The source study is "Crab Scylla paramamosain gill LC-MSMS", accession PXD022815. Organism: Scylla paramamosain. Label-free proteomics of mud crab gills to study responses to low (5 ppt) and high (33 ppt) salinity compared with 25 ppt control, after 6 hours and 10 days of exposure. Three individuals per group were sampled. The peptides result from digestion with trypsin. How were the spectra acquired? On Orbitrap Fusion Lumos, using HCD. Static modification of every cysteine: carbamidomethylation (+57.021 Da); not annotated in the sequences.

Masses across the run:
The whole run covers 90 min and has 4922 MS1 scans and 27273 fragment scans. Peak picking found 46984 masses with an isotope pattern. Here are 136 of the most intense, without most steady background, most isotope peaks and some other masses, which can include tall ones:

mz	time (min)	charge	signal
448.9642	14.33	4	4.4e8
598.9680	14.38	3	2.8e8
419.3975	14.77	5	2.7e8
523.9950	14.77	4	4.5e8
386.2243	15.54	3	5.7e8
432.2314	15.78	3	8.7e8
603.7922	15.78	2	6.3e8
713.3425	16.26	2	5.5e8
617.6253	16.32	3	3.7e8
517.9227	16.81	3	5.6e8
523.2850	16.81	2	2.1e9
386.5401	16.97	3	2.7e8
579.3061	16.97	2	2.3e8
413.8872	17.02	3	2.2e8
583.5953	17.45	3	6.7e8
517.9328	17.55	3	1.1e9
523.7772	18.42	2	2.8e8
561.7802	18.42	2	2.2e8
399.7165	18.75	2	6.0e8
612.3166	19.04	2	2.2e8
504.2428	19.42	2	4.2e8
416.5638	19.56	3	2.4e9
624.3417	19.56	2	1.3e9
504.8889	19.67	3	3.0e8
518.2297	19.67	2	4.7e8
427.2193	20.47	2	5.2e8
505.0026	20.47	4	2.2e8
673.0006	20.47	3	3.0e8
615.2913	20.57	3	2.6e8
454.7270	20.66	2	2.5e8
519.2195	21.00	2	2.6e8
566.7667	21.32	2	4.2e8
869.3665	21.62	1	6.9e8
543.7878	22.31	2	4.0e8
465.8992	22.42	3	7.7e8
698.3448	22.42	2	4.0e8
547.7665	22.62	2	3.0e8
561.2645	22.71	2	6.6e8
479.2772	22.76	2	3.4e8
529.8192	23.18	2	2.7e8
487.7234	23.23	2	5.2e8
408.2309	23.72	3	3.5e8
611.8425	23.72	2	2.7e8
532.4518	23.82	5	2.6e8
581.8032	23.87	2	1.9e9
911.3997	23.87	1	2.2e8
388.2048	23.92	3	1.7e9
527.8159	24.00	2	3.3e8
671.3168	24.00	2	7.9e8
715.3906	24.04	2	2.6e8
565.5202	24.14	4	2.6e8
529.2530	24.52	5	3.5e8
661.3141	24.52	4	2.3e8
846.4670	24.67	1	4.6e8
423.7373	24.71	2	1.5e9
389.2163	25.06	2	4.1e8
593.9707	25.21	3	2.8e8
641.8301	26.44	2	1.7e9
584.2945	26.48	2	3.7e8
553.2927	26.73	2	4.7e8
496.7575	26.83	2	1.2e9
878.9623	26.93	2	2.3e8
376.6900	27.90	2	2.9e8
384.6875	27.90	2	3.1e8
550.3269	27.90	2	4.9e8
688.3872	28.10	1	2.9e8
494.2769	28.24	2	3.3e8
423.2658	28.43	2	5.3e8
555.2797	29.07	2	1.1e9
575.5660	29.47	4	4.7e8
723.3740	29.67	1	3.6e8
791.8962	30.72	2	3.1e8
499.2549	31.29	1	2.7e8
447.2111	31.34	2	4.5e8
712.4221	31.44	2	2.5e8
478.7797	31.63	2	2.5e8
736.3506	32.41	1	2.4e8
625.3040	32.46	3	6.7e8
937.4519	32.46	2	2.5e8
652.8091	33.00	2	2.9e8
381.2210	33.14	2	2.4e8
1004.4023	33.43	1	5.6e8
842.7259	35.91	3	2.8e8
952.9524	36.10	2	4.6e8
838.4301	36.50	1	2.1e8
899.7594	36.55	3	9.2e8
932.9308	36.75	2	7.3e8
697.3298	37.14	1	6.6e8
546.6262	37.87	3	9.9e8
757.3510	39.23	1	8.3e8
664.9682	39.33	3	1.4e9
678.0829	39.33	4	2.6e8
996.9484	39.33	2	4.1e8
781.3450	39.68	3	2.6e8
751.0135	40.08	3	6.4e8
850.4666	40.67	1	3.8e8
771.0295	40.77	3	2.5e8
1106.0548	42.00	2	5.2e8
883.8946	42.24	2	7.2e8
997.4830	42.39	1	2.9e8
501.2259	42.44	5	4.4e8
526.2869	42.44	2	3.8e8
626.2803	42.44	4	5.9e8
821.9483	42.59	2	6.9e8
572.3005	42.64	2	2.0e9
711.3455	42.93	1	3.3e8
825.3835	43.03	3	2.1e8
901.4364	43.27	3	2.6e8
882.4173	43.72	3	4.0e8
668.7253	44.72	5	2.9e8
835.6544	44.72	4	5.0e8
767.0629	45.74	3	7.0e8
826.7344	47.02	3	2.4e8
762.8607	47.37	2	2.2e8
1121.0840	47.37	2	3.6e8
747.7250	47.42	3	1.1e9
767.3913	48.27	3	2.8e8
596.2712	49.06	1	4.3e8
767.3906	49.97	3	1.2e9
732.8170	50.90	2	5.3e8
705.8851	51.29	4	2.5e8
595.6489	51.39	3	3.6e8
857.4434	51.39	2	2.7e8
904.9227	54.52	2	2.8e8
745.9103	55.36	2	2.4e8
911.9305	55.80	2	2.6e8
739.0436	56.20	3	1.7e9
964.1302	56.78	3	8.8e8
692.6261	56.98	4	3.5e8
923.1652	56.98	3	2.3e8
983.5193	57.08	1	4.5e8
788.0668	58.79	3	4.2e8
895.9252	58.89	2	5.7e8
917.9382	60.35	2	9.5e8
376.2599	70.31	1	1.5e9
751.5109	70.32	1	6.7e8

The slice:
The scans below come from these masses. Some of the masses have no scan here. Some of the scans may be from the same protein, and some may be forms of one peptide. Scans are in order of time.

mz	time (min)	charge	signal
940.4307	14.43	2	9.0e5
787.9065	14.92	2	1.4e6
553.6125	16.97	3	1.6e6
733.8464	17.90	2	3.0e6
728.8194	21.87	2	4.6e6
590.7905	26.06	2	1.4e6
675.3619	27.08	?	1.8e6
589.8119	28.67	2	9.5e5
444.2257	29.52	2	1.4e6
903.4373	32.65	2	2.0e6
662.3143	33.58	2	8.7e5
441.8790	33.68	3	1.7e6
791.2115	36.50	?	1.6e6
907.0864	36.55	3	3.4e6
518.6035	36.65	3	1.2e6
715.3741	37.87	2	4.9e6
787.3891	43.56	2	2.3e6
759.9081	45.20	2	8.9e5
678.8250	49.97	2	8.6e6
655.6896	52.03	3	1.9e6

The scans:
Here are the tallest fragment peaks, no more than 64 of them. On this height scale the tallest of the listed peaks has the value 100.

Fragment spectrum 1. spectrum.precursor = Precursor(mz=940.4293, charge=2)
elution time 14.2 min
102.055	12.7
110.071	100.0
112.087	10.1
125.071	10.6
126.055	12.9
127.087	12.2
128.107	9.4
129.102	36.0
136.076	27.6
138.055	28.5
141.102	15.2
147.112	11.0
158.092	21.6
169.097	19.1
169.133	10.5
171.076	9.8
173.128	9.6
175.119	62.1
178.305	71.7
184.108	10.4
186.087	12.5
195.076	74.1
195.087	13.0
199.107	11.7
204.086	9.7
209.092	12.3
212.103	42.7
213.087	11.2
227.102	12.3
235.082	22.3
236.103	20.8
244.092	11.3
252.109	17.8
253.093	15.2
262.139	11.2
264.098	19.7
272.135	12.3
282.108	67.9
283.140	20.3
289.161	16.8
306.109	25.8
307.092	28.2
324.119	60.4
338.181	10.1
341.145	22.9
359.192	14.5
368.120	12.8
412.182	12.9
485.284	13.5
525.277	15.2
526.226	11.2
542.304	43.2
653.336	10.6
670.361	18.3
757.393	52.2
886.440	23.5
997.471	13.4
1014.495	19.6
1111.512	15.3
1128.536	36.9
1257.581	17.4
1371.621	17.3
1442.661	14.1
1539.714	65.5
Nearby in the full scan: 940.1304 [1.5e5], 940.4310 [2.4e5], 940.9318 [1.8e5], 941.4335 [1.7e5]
Candidates:
1. NPEPANENQESQGPVNR (0.99)
Protein: Peptidase M14 domain-containing protein (O3P69_009880, A0AAW0SN24)
Explained peaks:
y1 175.119
y2 289.161
y4 485.284
y5 542.304
y6 670.361
y7 757.393
y8 886.440
y9 1014.495
y10 1128.536
y11 1257.581
y12 1371.621
y13 1442.661
y14 1539.714
b2 212.103
b3 341.145
y1-NH3 158.092
y2-NH3 272.135
y5-NH3 525.277
y6-NH3 653.336
y9-NH3 997.471
y10-NH3 1111.512
b2-NH3 195.076
b3-NH3 324.119
a2 184.108
internal PA-CO 141.102
internal PA 169.097
internal AN 186.087
internal PE-CO 199.107
internal PE-H2O 209.092
internal PE 227.102
internal NE 244.092
internal PAN 283.140
internal EPAN 412.182
internal PANEN 526.226
E immonium 102.055
R-NH3 immonium 112.087

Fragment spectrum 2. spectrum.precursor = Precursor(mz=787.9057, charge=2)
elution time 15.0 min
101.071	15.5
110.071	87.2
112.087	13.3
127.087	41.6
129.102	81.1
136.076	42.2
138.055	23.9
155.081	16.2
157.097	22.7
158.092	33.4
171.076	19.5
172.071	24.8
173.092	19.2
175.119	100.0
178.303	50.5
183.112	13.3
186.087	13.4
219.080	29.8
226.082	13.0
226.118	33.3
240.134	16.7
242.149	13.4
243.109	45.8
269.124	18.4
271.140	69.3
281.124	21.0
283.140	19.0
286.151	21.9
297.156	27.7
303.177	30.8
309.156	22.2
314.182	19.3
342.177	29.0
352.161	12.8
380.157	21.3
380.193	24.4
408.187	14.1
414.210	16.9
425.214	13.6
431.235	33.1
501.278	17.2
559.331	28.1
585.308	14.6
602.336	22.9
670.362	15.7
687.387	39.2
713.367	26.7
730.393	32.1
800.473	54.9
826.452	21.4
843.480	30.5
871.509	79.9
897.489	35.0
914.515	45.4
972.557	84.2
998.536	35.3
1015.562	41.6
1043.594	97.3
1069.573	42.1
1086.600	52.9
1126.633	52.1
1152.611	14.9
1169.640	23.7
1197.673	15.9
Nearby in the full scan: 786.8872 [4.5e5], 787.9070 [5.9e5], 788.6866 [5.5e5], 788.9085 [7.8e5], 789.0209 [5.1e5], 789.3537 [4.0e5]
Candidates:
1. VGNAM(ox)ATAIQK(carb)QQR (0.85)
2. another sequence or form (0.15)
Protein: Peptidase M14 domain-containing protein (O3P69_009880, A0AAW0SN24)
Explained peaks:
y1 175.119
y2 303.177
y3 431.235
y4 602.336
y5 730.393
y6 843.480
y7 914.515
y8 1015.562
y9 1086.600
b2 157.097
b3 271.140
b4 342.177
y1-NH3 158.092
y2-NH3 286.151
y3-NH3 414.210
y4-NH3 585.308
y5-NH3 713.367
y6-NH3 826.452
y7-NH3 897.489
y8-NH3 998.536
y9-NH3 1069.573
y10-CH4SO 1169.640
b5-CH4SO 425.214
a2 129.102
a4 314.182
internal GNA 243.109
Q immonium 101.071
R-NH3 immonium 112.087

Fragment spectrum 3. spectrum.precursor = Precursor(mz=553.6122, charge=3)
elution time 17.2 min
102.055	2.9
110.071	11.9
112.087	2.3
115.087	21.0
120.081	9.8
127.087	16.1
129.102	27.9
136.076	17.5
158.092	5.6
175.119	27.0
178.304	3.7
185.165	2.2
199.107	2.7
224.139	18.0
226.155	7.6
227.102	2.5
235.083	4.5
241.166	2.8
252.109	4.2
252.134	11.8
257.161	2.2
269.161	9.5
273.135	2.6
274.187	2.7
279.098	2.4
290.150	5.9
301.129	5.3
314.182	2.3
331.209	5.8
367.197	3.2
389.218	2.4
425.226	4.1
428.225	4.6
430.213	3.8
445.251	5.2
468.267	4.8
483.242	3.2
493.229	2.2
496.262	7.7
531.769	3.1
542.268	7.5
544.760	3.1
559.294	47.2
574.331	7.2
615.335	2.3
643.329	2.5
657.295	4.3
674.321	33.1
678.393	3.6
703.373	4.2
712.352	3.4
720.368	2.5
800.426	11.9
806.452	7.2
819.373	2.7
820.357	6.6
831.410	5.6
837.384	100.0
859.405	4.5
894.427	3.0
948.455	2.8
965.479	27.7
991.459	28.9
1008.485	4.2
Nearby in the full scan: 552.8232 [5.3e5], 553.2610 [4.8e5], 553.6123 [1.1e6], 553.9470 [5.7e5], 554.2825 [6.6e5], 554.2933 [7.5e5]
Candidates:
1. RGPNAFSEPETQAVR (0.99)
Protein: Peptidase M14 domain-containing protein (O3P69_009880, A0AAW0SN24)
Explained peaks:
y1 175.119
y2 274.187
y5 574.331
y6 703.373
y7 800.426
b4 425.226
b5 496.262
b6 643.329
b8 859.405
y1-NH3 158.092
y2-NH3 257.161
b7-H2O 712.352
a5 468.267
a6 615.335
a8 831.410
E immonium 102.055
R-NH3 immonium 112.087
F immonium 120.081

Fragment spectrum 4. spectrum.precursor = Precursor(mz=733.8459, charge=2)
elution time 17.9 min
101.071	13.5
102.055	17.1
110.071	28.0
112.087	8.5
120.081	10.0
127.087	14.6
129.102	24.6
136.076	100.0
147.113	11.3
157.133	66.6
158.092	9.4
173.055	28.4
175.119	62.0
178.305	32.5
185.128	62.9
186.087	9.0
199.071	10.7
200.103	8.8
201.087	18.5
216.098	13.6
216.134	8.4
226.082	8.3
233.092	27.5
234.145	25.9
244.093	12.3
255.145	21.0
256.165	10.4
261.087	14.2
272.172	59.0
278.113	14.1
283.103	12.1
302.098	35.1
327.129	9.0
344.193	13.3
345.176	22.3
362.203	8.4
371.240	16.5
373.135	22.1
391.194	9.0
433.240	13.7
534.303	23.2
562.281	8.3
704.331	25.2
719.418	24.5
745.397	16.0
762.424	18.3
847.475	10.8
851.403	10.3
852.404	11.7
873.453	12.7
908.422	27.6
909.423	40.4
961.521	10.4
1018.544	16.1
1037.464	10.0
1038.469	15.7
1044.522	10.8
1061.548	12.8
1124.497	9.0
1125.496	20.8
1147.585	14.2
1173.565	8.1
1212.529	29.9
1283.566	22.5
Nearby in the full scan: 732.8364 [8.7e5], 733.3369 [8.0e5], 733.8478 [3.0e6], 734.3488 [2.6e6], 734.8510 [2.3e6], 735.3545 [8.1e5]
Candidates:
1. ALASSEGFGQQSER (0.99)
Protein: Laminin subunit gamma-1 (O3P69_006102, A0AAW0U5X4)
Explained peaks:
y1 175.119
y3 391.194
y6 704.331
y7 851.403
y8 908.422
y9 1037.464
y10 1124.497
b2 185.128
b3 256.165
y1-NH3 158.092
a2 157.133
Q immonium 101.071
E immonium 102.055
R-NH3 immonium 112.087
F immonium 120.081

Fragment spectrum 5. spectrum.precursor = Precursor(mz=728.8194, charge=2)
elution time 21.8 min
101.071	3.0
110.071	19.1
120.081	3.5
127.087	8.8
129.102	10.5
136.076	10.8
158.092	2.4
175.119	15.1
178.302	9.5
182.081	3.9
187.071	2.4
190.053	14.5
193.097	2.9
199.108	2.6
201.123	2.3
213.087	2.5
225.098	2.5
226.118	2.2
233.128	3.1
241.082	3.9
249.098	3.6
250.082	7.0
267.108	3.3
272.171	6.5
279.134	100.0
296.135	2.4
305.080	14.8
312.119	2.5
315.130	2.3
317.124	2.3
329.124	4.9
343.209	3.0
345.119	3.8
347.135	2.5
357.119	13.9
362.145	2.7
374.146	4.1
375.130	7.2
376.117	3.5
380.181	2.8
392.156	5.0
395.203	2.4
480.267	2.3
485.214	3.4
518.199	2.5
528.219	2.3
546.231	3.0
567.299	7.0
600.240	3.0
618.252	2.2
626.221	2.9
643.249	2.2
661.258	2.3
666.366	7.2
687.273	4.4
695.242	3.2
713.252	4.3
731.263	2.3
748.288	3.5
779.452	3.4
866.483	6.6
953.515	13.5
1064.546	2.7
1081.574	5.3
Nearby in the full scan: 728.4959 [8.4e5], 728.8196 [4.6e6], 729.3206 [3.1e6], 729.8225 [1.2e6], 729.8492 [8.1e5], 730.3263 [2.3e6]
Candidates: no peptide assigned

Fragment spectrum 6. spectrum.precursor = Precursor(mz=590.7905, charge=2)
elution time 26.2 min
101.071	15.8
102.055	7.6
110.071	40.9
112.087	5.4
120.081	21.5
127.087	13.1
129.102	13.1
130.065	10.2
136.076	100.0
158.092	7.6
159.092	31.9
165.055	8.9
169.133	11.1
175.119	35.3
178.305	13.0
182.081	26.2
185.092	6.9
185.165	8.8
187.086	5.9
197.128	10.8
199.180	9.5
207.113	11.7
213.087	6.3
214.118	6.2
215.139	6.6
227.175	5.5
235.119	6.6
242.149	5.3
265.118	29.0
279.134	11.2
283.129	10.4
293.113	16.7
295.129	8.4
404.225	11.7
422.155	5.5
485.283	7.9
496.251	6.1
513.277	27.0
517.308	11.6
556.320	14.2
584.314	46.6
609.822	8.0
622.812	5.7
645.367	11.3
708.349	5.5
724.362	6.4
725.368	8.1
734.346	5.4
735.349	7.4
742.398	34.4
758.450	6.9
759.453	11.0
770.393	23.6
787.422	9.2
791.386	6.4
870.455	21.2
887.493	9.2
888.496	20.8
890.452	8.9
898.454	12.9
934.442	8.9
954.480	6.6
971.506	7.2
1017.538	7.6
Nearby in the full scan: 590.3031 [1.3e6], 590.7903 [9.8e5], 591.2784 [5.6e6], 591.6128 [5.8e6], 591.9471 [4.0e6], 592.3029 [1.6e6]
Candidates:
1. RLNEAWQTY (0.99)
Protein: Laminin subunit gamma-1 (O3P69_006102, A0AAW0U5X4)
Explained peaks:
y1 182.081
y2 283.129
b4 513.277
b5 584.314
b6 770.393
b7 898.454
y2-H2O 265.118
b4-NH3 496.251
a4 485.283
a5 556.320
a6 742.398
a7 870.455
Q immonium 101.071
E immonium 102.055
R-NH3 immonium 112.087
Y immonium 136.076
W immonium 159.092

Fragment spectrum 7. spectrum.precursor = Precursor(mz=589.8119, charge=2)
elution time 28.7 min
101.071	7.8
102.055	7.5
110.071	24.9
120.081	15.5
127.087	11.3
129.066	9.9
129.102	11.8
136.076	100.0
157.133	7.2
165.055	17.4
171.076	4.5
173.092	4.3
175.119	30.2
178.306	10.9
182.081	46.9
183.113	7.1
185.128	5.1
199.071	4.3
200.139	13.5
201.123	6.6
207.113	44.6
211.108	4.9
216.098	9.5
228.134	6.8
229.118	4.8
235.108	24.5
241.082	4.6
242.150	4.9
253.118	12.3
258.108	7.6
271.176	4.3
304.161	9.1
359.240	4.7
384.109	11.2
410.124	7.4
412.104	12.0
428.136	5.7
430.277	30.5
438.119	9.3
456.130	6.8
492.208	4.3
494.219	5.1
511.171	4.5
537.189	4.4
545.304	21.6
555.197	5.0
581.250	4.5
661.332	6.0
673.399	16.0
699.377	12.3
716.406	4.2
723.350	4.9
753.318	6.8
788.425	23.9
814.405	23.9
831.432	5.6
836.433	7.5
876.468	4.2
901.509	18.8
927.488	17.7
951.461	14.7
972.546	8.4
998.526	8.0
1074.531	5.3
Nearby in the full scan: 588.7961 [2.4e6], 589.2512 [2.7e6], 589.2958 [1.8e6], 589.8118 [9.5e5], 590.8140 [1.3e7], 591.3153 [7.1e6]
Candidates:
1. (carb)-YALDKDAALR (0.50)
2. YALDK(carb)DAALR (0.40)
3. another sequence or form (0.10)
The doubt is over which residue is modified.
Protein: Voltage-dependent anion-selective channel protein 3 (O3P69_020226, A0AAW0TLF0)
Explained peaks for the first candidate:
y1 175.119
y3 359.240
y4 430.277
y5 545.304
y6 673.399
y7 788.425
y8 901.509
y9 972.546
y2-NH3 271.176
internal DAA 258.108
Y immonium 136.076

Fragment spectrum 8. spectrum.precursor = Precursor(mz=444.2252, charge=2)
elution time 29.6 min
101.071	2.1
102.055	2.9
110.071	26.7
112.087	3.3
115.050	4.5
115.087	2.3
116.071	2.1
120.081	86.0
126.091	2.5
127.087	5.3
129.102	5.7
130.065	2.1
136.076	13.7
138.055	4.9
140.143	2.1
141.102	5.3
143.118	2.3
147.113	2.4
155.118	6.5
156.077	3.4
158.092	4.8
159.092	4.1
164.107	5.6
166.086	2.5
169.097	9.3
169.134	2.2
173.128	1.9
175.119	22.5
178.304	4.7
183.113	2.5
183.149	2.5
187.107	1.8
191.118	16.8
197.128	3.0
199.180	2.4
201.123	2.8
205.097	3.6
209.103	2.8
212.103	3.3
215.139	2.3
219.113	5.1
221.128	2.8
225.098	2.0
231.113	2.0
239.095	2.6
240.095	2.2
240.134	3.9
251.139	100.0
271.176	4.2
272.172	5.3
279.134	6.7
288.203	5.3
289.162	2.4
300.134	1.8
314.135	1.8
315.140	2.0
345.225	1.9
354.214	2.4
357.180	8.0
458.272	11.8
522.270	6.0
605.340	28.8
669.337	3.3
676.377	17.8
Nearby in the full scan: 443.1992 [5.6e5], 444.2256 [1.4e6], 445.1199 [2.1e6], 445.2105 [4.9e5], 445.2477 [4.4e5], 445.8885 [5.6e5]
Candidates:
1. FAFSM(ox)IR (0.98)
Protein: Malate dehydrogenase, mitochondrial (O3P69_005965, A0AAW0U470)
Explained peaks:
y1 175.119
y2 288.203
y4 522.270
y5 669.337
b2 219.113
y1-NH3 158.092
y2-NH3 271.176
y4-CH4SO 458.272
y5-CH4SO 605.340
y6-CH4SO 676.377
a2 191.118
R-NH3 immonium 112.087
F immonium 120.081

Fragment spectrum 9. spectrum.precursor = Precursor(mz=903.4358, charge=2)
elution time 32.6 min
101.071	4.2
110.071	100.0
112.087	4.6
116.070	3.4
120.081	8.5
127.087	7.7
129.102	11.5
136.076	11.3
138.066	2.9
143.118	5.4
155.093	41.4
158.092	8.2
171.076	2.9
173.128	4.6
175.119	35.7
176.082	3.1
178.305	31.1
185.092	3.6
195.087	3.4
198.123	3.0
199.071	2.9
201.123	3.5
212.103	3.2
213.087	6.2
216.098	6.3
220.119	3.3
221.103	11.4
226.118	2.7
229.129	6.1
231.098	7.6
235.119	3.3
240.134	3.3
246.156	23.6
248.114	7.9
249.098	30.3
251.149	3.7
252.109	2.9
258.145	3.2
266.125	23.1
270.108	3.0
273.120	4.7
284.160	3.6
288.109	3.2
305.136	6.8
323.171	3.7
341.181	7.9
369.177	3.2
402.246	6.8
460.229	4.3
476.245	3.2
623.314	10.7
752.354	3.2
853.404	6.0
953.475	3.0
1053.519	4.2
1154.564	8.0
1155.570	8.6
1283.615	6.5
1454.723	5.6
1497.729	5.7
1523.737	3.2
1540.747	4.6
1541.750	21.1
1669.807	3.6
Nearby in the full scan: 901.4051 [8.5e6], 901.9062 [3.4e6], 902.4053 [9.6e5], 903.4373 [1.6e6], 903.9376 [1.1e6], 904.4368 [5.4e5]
Candidates:
1. HQSGIETTVTEFTEAR (0.99)
Protein: Laminin subunit gamma-1 (O3P69_006102, A0AAW0U5X4)
Explained peaks:
y1 175.119
y2 246.156
y4 476.245
y5 623.314
y6 752.354
y7 853.404
y9 1053.519
y10 1154.564
y11 1283.615
y14 1540.747
b2 266.125
b9 953.475
y1-NH3 158.092
y2-NH3 229.129
b2-H2O 248.114
b2-NH3 249.098
internal TV-CO 173.128
internal TV 201.123
internal ET-H2O 213.087
internal QS 216.098
internal ET 231.098
internal SGI-H2O 240.134
internal SGI 258.145
internal QSG 273.120
Q immonium 101.071
H immonium 110.071
R-NH3 immonium 112.087
F immonium 120.081
y10 M+1 1155.570

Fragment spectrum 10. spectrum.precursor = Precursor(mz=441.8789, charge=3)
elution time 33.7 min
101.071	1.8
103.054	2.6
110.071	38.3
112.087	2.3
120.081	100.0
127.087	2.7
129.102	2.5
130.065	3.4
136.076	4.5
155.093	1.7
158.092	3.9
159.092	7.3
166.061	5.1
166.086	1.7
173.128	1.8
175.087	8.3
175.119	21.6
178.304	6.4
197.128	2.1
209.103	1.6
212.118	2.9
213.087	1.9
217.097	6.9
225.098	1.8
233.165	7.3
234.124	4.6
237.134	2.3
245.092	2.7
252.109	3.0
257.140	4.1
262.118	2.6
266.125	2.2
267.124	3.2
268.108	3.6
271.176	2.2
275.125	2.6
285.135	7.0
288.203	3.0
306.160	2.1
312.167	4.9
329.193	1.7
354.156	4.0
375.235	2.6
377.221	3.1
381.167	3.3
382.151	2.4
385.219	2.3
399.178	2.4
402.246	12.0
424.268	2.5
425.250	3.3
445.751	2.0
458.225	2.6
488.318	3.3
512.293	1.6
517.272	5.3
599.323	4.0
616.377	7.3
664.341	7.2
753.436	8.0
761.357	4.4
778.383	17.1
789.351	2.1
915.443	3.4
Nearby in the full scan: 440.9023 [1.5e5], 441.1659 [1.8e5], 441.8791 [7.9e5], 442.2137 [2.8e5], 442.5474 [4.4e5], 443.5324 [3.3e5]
Candidates:
1. FNFHNFDNLR (0.99)
Protein: glutaminase (O3P69_016770, A0AAW0SZF9)
Explained peaks:
y1 175.119
y2 288.203
y3 402.246
y4 517.272
y5 664.341
y6 778.383
y7 915.443
y7²⁺ 458.225
b2 262.118
y1-NH3 158.092
y2-NH3 271.176
y3-NH3 385.219
y6-NH3 761.357
b2-NH3 245.092
b6-H2O 789.351
a2 234.124
internal HN 252.109
internal FH-CO 257.140
internal FH 285.135
internal NFH 399.178
H immonium 110.071
R-NH3 immonium 112.087
F immonium 120.081

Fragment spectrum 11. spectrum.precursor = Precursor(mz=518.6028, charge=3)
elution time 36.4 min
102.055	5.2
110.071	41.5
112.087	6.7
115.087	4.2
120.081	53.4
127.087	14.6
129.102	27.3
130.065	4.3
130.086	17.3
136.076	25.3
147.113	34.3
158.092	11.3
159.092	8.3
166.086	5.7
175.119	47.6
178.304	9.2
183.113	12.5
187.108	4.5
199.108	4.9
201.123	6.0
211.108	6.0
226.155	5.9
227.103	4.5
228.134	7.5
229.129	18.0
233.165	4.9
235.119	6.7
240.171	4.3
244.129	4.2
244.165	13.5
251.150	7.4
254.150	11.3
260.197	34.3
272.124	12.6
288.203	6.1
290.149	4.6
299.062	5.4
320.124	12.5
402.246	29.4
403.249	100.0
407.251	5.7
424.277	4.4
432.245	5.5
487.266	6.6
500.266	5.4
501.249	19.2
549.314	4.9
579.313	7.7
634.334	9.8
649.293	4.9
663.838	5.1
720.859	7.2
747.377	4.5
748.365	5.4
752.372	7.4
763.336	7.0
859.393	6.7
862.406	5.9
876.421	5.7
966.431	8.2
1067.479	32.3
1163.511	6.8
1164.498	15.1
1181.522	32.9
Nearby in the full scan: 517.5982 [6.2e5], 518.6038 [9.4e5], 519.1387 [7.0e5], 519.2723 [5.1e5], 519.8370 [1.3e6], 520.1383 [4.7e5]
Candidates:
1. LNTFRDEVFGDIK (0.99)
Protein: Laminin subunit gamma-1 (O3P69_006102, A0AAW0U5X4)
Explained peaks:
y1 147.113
y2 260.197
y4 432.245
y5 579.313
y11²⁺ 663.838
y12²⁺ 720.859
b2 228.134
b6 747.377
b7 876.421
y1-H2O 129.102
y1-NH3 130.086
b2-NH3 211.108
b7-NH3 859.393
internal FGD 320.124
E immonium 102.055
R-NH3 immonium 112.087
F immonium 120.081

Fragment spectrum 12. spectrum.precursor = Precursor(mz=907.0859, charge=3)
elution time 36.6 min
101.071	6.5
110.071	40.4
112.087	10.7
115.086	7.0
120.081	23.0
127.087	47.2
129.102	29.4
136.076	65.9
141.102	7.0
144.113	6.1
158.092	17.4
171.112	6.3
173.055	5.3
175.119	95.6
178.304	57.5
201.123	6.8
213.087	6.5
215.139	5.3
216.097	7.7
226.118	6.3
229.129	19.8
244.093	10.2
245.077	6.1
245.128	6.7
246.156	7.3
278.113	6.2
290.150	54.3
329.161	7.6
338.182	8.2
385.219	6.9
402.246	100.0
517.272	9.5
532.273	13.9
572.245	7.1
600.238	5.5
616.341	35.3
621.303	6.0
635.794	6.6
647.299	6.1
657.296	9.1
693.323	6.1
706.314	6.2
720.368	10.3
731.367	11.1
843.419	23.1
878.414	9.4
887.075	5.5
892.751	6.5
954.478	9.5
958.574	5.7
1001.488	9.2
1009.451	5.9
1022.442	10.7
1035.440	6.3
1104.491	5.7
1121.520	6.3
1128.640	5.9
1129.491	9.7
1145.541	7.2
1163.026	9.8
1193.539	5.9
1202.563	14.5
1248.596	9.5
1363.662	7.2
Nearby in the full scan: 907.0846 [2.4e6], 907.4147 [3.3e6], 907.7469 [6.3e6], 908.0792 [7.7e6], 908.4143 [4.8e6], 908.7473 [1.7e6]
Candidates:
1. (carb)-LAGEEYLGFNNSVFLSERECADR (0.35)
2. another sequence or form (0.65)
Protein: glutaminase (O3P69_016770, A0AAW0SZF9), if the peptide is right
Explained peaks:
y1 175.119
y2 290.150
y8 1022.442
b6 706.314
y1-NH3 158.092
y11-H2O 1363.662
a1 129.102
R-NH3 immonium 112.087
F immonium 120.081
Y immonium 136.076

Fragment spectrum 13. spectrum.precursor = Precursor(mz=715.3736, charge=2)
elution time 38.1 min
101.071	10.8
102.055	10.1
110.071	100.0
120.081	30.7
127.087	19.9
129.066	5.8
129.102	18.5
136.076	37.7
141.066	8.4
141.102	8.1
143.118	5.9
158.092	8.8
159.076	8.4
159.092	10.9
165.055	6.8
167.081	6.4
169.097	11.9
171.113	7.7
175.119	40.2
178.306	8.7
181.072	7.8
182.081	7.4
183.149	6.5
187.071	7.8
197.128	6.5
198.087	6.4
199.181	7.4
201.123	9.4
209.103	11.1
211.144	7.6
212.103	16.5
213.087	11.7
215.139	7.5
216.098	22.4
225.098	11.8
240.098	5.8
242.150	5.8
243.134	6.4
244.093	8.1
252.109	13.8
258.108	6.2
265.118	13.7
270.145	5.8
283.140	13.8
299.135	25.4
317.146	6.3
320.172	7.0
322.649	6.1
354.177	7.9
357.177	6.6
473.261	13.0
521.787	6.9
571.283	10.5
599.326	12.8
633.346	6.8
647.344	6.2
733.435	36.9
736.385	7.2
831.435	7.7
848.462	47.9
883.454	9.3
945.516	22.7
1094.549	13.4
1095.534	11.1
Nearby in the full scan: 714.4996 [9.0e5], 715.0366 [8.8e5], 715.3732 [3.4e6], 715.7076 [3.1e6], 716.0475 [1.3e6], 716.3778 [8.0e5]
Candidates:
1. TNTAPPN(deam)GFQILR (0.99)
Protein: CLIP domain-containing serine protease (PPAF-1, A0A139ZSY5)
Explained peaks:
y1 175.119
y6 733.435
y7 848.462
y8 945.516
y8²⁺ 473.261
y9²⁺ 521.787
b2 216.098
b3 317.146
y1-NH3 158.092
y7-NH3 831.435
b2-H2O 198.087
b3-H2O 299.135
internal TAP 270.145
Q immonium 101.071
F immonium 120.081

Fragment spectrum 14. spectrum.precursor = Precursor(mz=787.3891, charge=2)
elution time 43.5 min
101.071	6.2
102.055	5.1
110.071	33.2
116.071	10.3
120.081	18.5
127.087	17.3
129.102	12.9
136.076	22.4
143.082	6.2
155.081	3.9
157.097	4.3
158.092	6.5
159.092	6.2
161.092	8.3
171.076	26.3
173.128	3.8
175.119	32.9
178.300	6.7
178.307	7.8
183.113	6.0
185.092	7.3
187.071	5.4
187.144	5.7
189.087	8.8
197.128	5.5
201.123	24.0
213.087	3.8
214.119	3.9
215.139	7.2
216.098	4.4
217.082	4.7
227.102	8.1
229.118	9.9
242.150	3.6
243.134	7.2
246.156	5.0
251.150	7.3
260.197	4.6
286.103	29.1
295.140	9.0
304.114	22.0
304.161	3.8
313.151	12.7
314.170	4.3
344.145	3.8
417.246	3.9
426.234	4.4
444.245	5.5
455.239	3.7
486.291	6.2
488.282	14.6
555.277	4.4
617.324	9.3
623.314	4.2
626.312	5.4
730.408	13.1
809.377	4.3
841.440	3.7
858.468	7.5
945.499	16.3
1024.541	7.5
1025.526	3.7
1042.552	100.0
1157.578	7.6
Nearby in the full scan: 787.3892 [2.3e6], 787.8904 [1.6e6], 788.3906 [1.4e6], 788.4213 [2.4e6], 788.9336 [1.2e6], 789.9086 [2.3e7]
Candidates:
1. STDLDPSQLEALER (0.99)
Protein: Laminin subunit gamma-1 (O3P69_006102, A0AAW0U5X4)
Explained peaks:
y1 175.119
y2 304.161
y3 417.246
y4 488.282
y5 617.324
y6 730.408
y7 858.468
y8 945.499
y9 1042.552
y10 1157.578
b2 189.087
b3 304.114
y1-NH3 158.092
y7-NH3 841.440
y9-H2O 1024.541
y9-NH3 1025.526
b2-H2O 171.076
b3-H2O 286.103
a2 161.092
internal PS-CO 157.097
internal PS 185.092
internal DL-CO 201.123
internal DP 213.087
internal LE-CO 215.139
internal SQ 216.098
internal TD 217.082
internal DL 229.118
internal QL 242.150
internal LE 243.134
internal PSQ-H2O 295.140
internal PSQ 313.151
internal LEA 314.170
internal DLD 344.145
internal PSQL 426.234
internal PSQLE 555.277
internal PSQLEA 626.312
Q immonium 101.071
E immonium 102.055

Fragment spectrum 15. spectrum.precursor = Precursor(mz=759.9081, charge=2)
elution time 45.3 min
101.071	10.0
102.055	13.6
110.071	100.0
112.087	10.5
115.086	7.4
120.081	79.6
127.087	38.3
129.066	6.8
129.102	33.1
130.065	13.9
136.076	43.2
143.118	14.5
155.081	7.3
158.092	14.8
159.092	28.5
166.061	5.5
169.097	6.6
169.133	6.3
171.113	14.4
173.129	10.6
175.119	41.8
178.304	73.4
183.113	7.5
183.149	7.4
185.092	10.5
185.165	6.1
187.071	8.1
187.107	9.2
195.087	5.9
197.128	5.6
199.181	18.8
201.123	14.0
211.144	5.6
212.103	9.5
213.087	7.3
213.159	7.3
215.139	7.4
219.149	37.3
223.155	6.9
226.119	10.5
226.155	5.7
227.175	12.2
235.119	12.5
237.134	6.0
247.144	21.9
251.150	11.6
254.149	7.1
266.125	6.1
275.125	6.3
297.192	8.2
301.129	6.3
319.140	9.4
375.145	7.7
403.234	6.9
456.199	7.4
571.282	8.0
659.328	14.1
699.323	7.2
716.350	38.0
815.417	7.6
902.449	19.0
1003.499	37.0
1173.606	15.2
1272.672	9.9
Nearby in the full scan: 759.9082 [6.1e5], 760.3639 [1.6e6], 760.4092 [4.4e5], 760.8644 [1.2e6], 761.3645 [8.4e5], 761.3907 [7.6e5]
Candidates:
1. FVVGITSVGPAVCGR (0.99)
Protein: CLIP domain-containing serine protease (PPAF-1, A0A139ZSY5)
Explained peaks:
y1 175.119
y6 659.328
y7 716.350
y8 815.417
y9 902.449
y10 1003.499
y12 1173.606
y13 1272.672
b2 247.144
b4 403.234
y1-NH3 158.092
y3-NH3 375.145
y7-NH3 699.323
a2 219.149
internal GPA 226.119
internal VGP 254.149
R-NH3 immonium 112.087
F immonium 120.081

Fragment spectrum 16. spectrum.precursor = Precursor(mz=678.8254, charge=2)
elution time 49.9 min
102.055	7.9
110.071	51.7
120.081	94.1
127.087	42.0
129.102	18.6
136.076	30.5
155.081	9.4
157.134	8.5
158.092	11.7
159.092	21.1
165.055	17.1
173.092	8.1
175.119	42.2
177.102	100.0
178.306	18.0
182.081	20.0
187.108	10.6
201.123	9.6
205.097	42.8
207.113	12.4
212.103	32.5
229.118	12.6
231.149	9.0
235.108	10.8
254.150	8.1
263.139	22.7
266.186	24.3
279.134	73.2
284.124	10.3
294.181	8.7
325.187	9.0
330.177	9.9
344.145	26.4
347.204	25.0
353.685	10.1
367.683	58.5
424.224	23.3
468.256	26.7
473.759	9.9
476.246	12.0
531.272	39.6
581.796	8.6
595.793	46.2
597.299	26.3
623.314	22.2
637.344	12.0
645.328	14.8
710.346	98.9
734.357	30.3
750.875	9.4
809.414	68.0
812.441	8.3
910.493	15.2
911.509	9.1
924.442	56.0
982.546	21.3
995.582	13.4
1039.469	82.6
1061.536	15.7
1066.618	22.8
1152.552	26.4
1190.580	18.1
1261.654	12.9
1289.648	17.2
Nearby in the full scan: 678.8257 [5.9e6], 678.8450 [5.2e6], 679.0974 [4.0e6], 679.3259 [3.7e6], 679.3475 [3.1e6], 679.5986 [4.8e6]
Candidates:
1. GFLDDVSFETAR (0.99)
Protein: Laminin subunit gamma-1 (O3P69_006102, A0AAW0U5X4)
Explained peaks:
y1 175.119
y3 347.204
y4 476.246
y5 623.314
y6 710.346
y7 809.414
y8 924.442
y9 1039.469
y10 1152.552
b2 205.097
y1-NH3 158.092
y3-NH3 330.177
a2 177.102
internal TA-H2O 155.081
internal TA 173.092
internal VS 187.108
internal LD-CO 201.123
internal SF-CO 207.113
internal LD 229.118
internal SF 235.108
internal LDD 344.145
E immonium 102.055
F immonium 120.081

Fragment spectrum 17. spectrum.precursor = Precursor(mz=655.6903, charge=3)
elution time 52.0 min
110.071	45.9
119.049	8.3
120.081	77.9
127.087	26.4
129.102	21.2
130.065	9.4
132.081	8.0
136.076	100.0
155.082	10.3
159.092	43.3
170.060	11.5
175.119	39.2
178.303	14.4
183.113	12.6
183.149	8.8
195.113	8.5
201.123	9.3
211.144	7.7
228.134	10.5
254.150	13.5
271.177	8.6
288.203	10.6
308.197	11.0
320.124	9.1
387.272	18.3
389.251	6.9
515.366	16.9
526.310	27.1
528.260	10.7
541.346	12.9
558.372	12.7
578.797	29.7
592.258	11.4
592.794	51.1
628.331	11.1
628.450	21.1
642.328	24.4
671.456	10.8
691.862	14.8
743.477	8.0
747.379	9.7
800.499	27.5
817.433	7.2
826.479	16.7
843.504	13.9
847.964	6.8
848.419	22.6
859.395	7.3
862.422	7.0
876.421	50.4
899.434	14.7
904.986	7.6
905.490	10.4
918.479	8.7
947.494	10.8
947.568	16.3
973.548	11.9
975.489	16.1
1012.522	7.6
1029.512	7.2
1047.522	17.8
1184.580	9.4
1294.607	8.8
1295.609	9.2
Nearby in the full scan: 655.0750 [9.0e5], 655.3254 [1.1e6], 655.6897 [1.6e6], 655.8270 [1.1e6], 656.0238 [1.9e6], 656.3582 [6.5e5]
Relative to scan 11, the neutral mass is about 411.26 Da heavier. Shared peaks include that scan's b2, b6 and b7. Shifted by that mass: that scan's y1 to 558.372 (y4 here), y2 to 671.456 (y5 here), y4 to 843.504 (y7 here).
Candidates:
1. LNTFRDEVFGDIK(carb)VLR (0.85)
2. another sequence or form (0.15)
Protein: Laminin subunit gamma-1 (O3P69_006102, A0AAW0U5X4)
Explained peaks:
y1 175.119
y2 288.203
y3 387.272
y4 558.372
y5 671.456
y7 843.504
b2 228.134
b6 747.379
b7 876.421
b8 975.489
b11 1294.607
y2-NH3 271.177
y4-NH3 541.346
y7-NH3 826.479
y8-NH3 973.548
b7-NH3 859.395
a8 947.494
internal FGD 320.124
F immonium 120.081
b11 M+1 1295.609

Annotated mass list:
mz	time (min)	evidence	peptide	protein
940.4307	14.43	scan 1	NPEPANENQESQGPVNR	Peptidase M14 domain-containing protein (A0AAW0SN24)
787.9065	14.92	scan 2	VGNAM(ox)ATAIQK(carb)QQR	Peptidase M14 domain-containing protein (A0AAW0SN24)
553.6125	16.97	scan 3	RGPNAFSEPETQAVR	Peptidase M14 domain-containing protein (A0AAW0SN24)
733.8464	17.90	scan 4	ALASSEGFGQQSER	Laminin subunit gamma-1 (A0AAW0U5X4)
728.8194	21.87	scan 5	no label	-
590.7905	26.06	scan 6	RLNEAWQTY	Laminin subunit gamma-1 (A0AAW0U5X4)
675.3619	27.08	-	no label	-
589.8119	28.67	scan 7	(carb)-YALDKDAALR (site uncertain)	Voltage-dependent anion-selective channel protein 3 (A0AAW0TLF0)
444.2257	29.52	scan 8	FAFSM(ox)IR	Malate dehydrogenase, mitochondrial (A0AAW0U470)
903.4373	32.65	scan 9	HQSGIETTVTEFTEAR	Laminin subunit gamma-1 (A0AAW0U5X4)
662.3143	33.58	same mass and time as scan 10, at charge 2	FNFHNFDNLR	glutaminase (A0AAW0SZF9)
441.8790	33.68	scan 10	FNFHNFDNLR	glutaminase (A0AAW0SZF9)
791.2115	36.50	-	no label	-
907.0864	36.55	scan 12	(carb)-LAGEEYLGFNNSVFLSERECADR (only a guess)	glutaminase (A0AAW0SZF9), if the peptide is right
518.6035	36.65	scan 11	LNTFRDEVFGDIK	Laminin subunit gamma-1 (A0AAW0U5X4)
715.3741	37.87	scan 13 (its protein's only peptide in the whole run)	TNTAPPN(deam)GFQILR	PPAF-1 (rests on one peptide)
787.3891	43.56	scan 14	STDLDPSQLEALER	Laminin subunit gamma-1 (A0AAW0U5X4)
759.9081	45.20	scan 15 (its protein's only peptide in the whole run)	FVVGITSVGPAVCGR	PPAF-1 (rests on one peptide)
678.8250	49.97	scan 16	GFLDDVSFETAR	Laminin subunit gamma-1 (A0AAW0U5X4)
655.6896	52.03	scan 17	LNTFRDEVFGDIK(carb)VLR	Laminin subunit gamma-1 (A0AAW0U5X4)

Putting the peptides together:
- Scans 1, 2 and 3: 3 peptides of Peptidase M14 domain-containing protein (O3P69_009880, A0AAW0SN24). These scans cover residues 286-300, 344-357 and 546-562 of its 785 residues.
- Scans 4, 6, 9, 11, 14, 16 and 17: 7 peptides of Laminin subunit gamma-1 (O3P69_006102, A0AAW0U5X4). These scans cover residues 277-292, 700-711, 1206-1219 and 1573-1611 of its 1654 residues.
- Scans 13 and 15: 2 peptides of CLIP domain-containing serine protease (PPAF-1, A0A139ZSY5). These scans cover residues 56-68 and 339-353 of its 376 residues.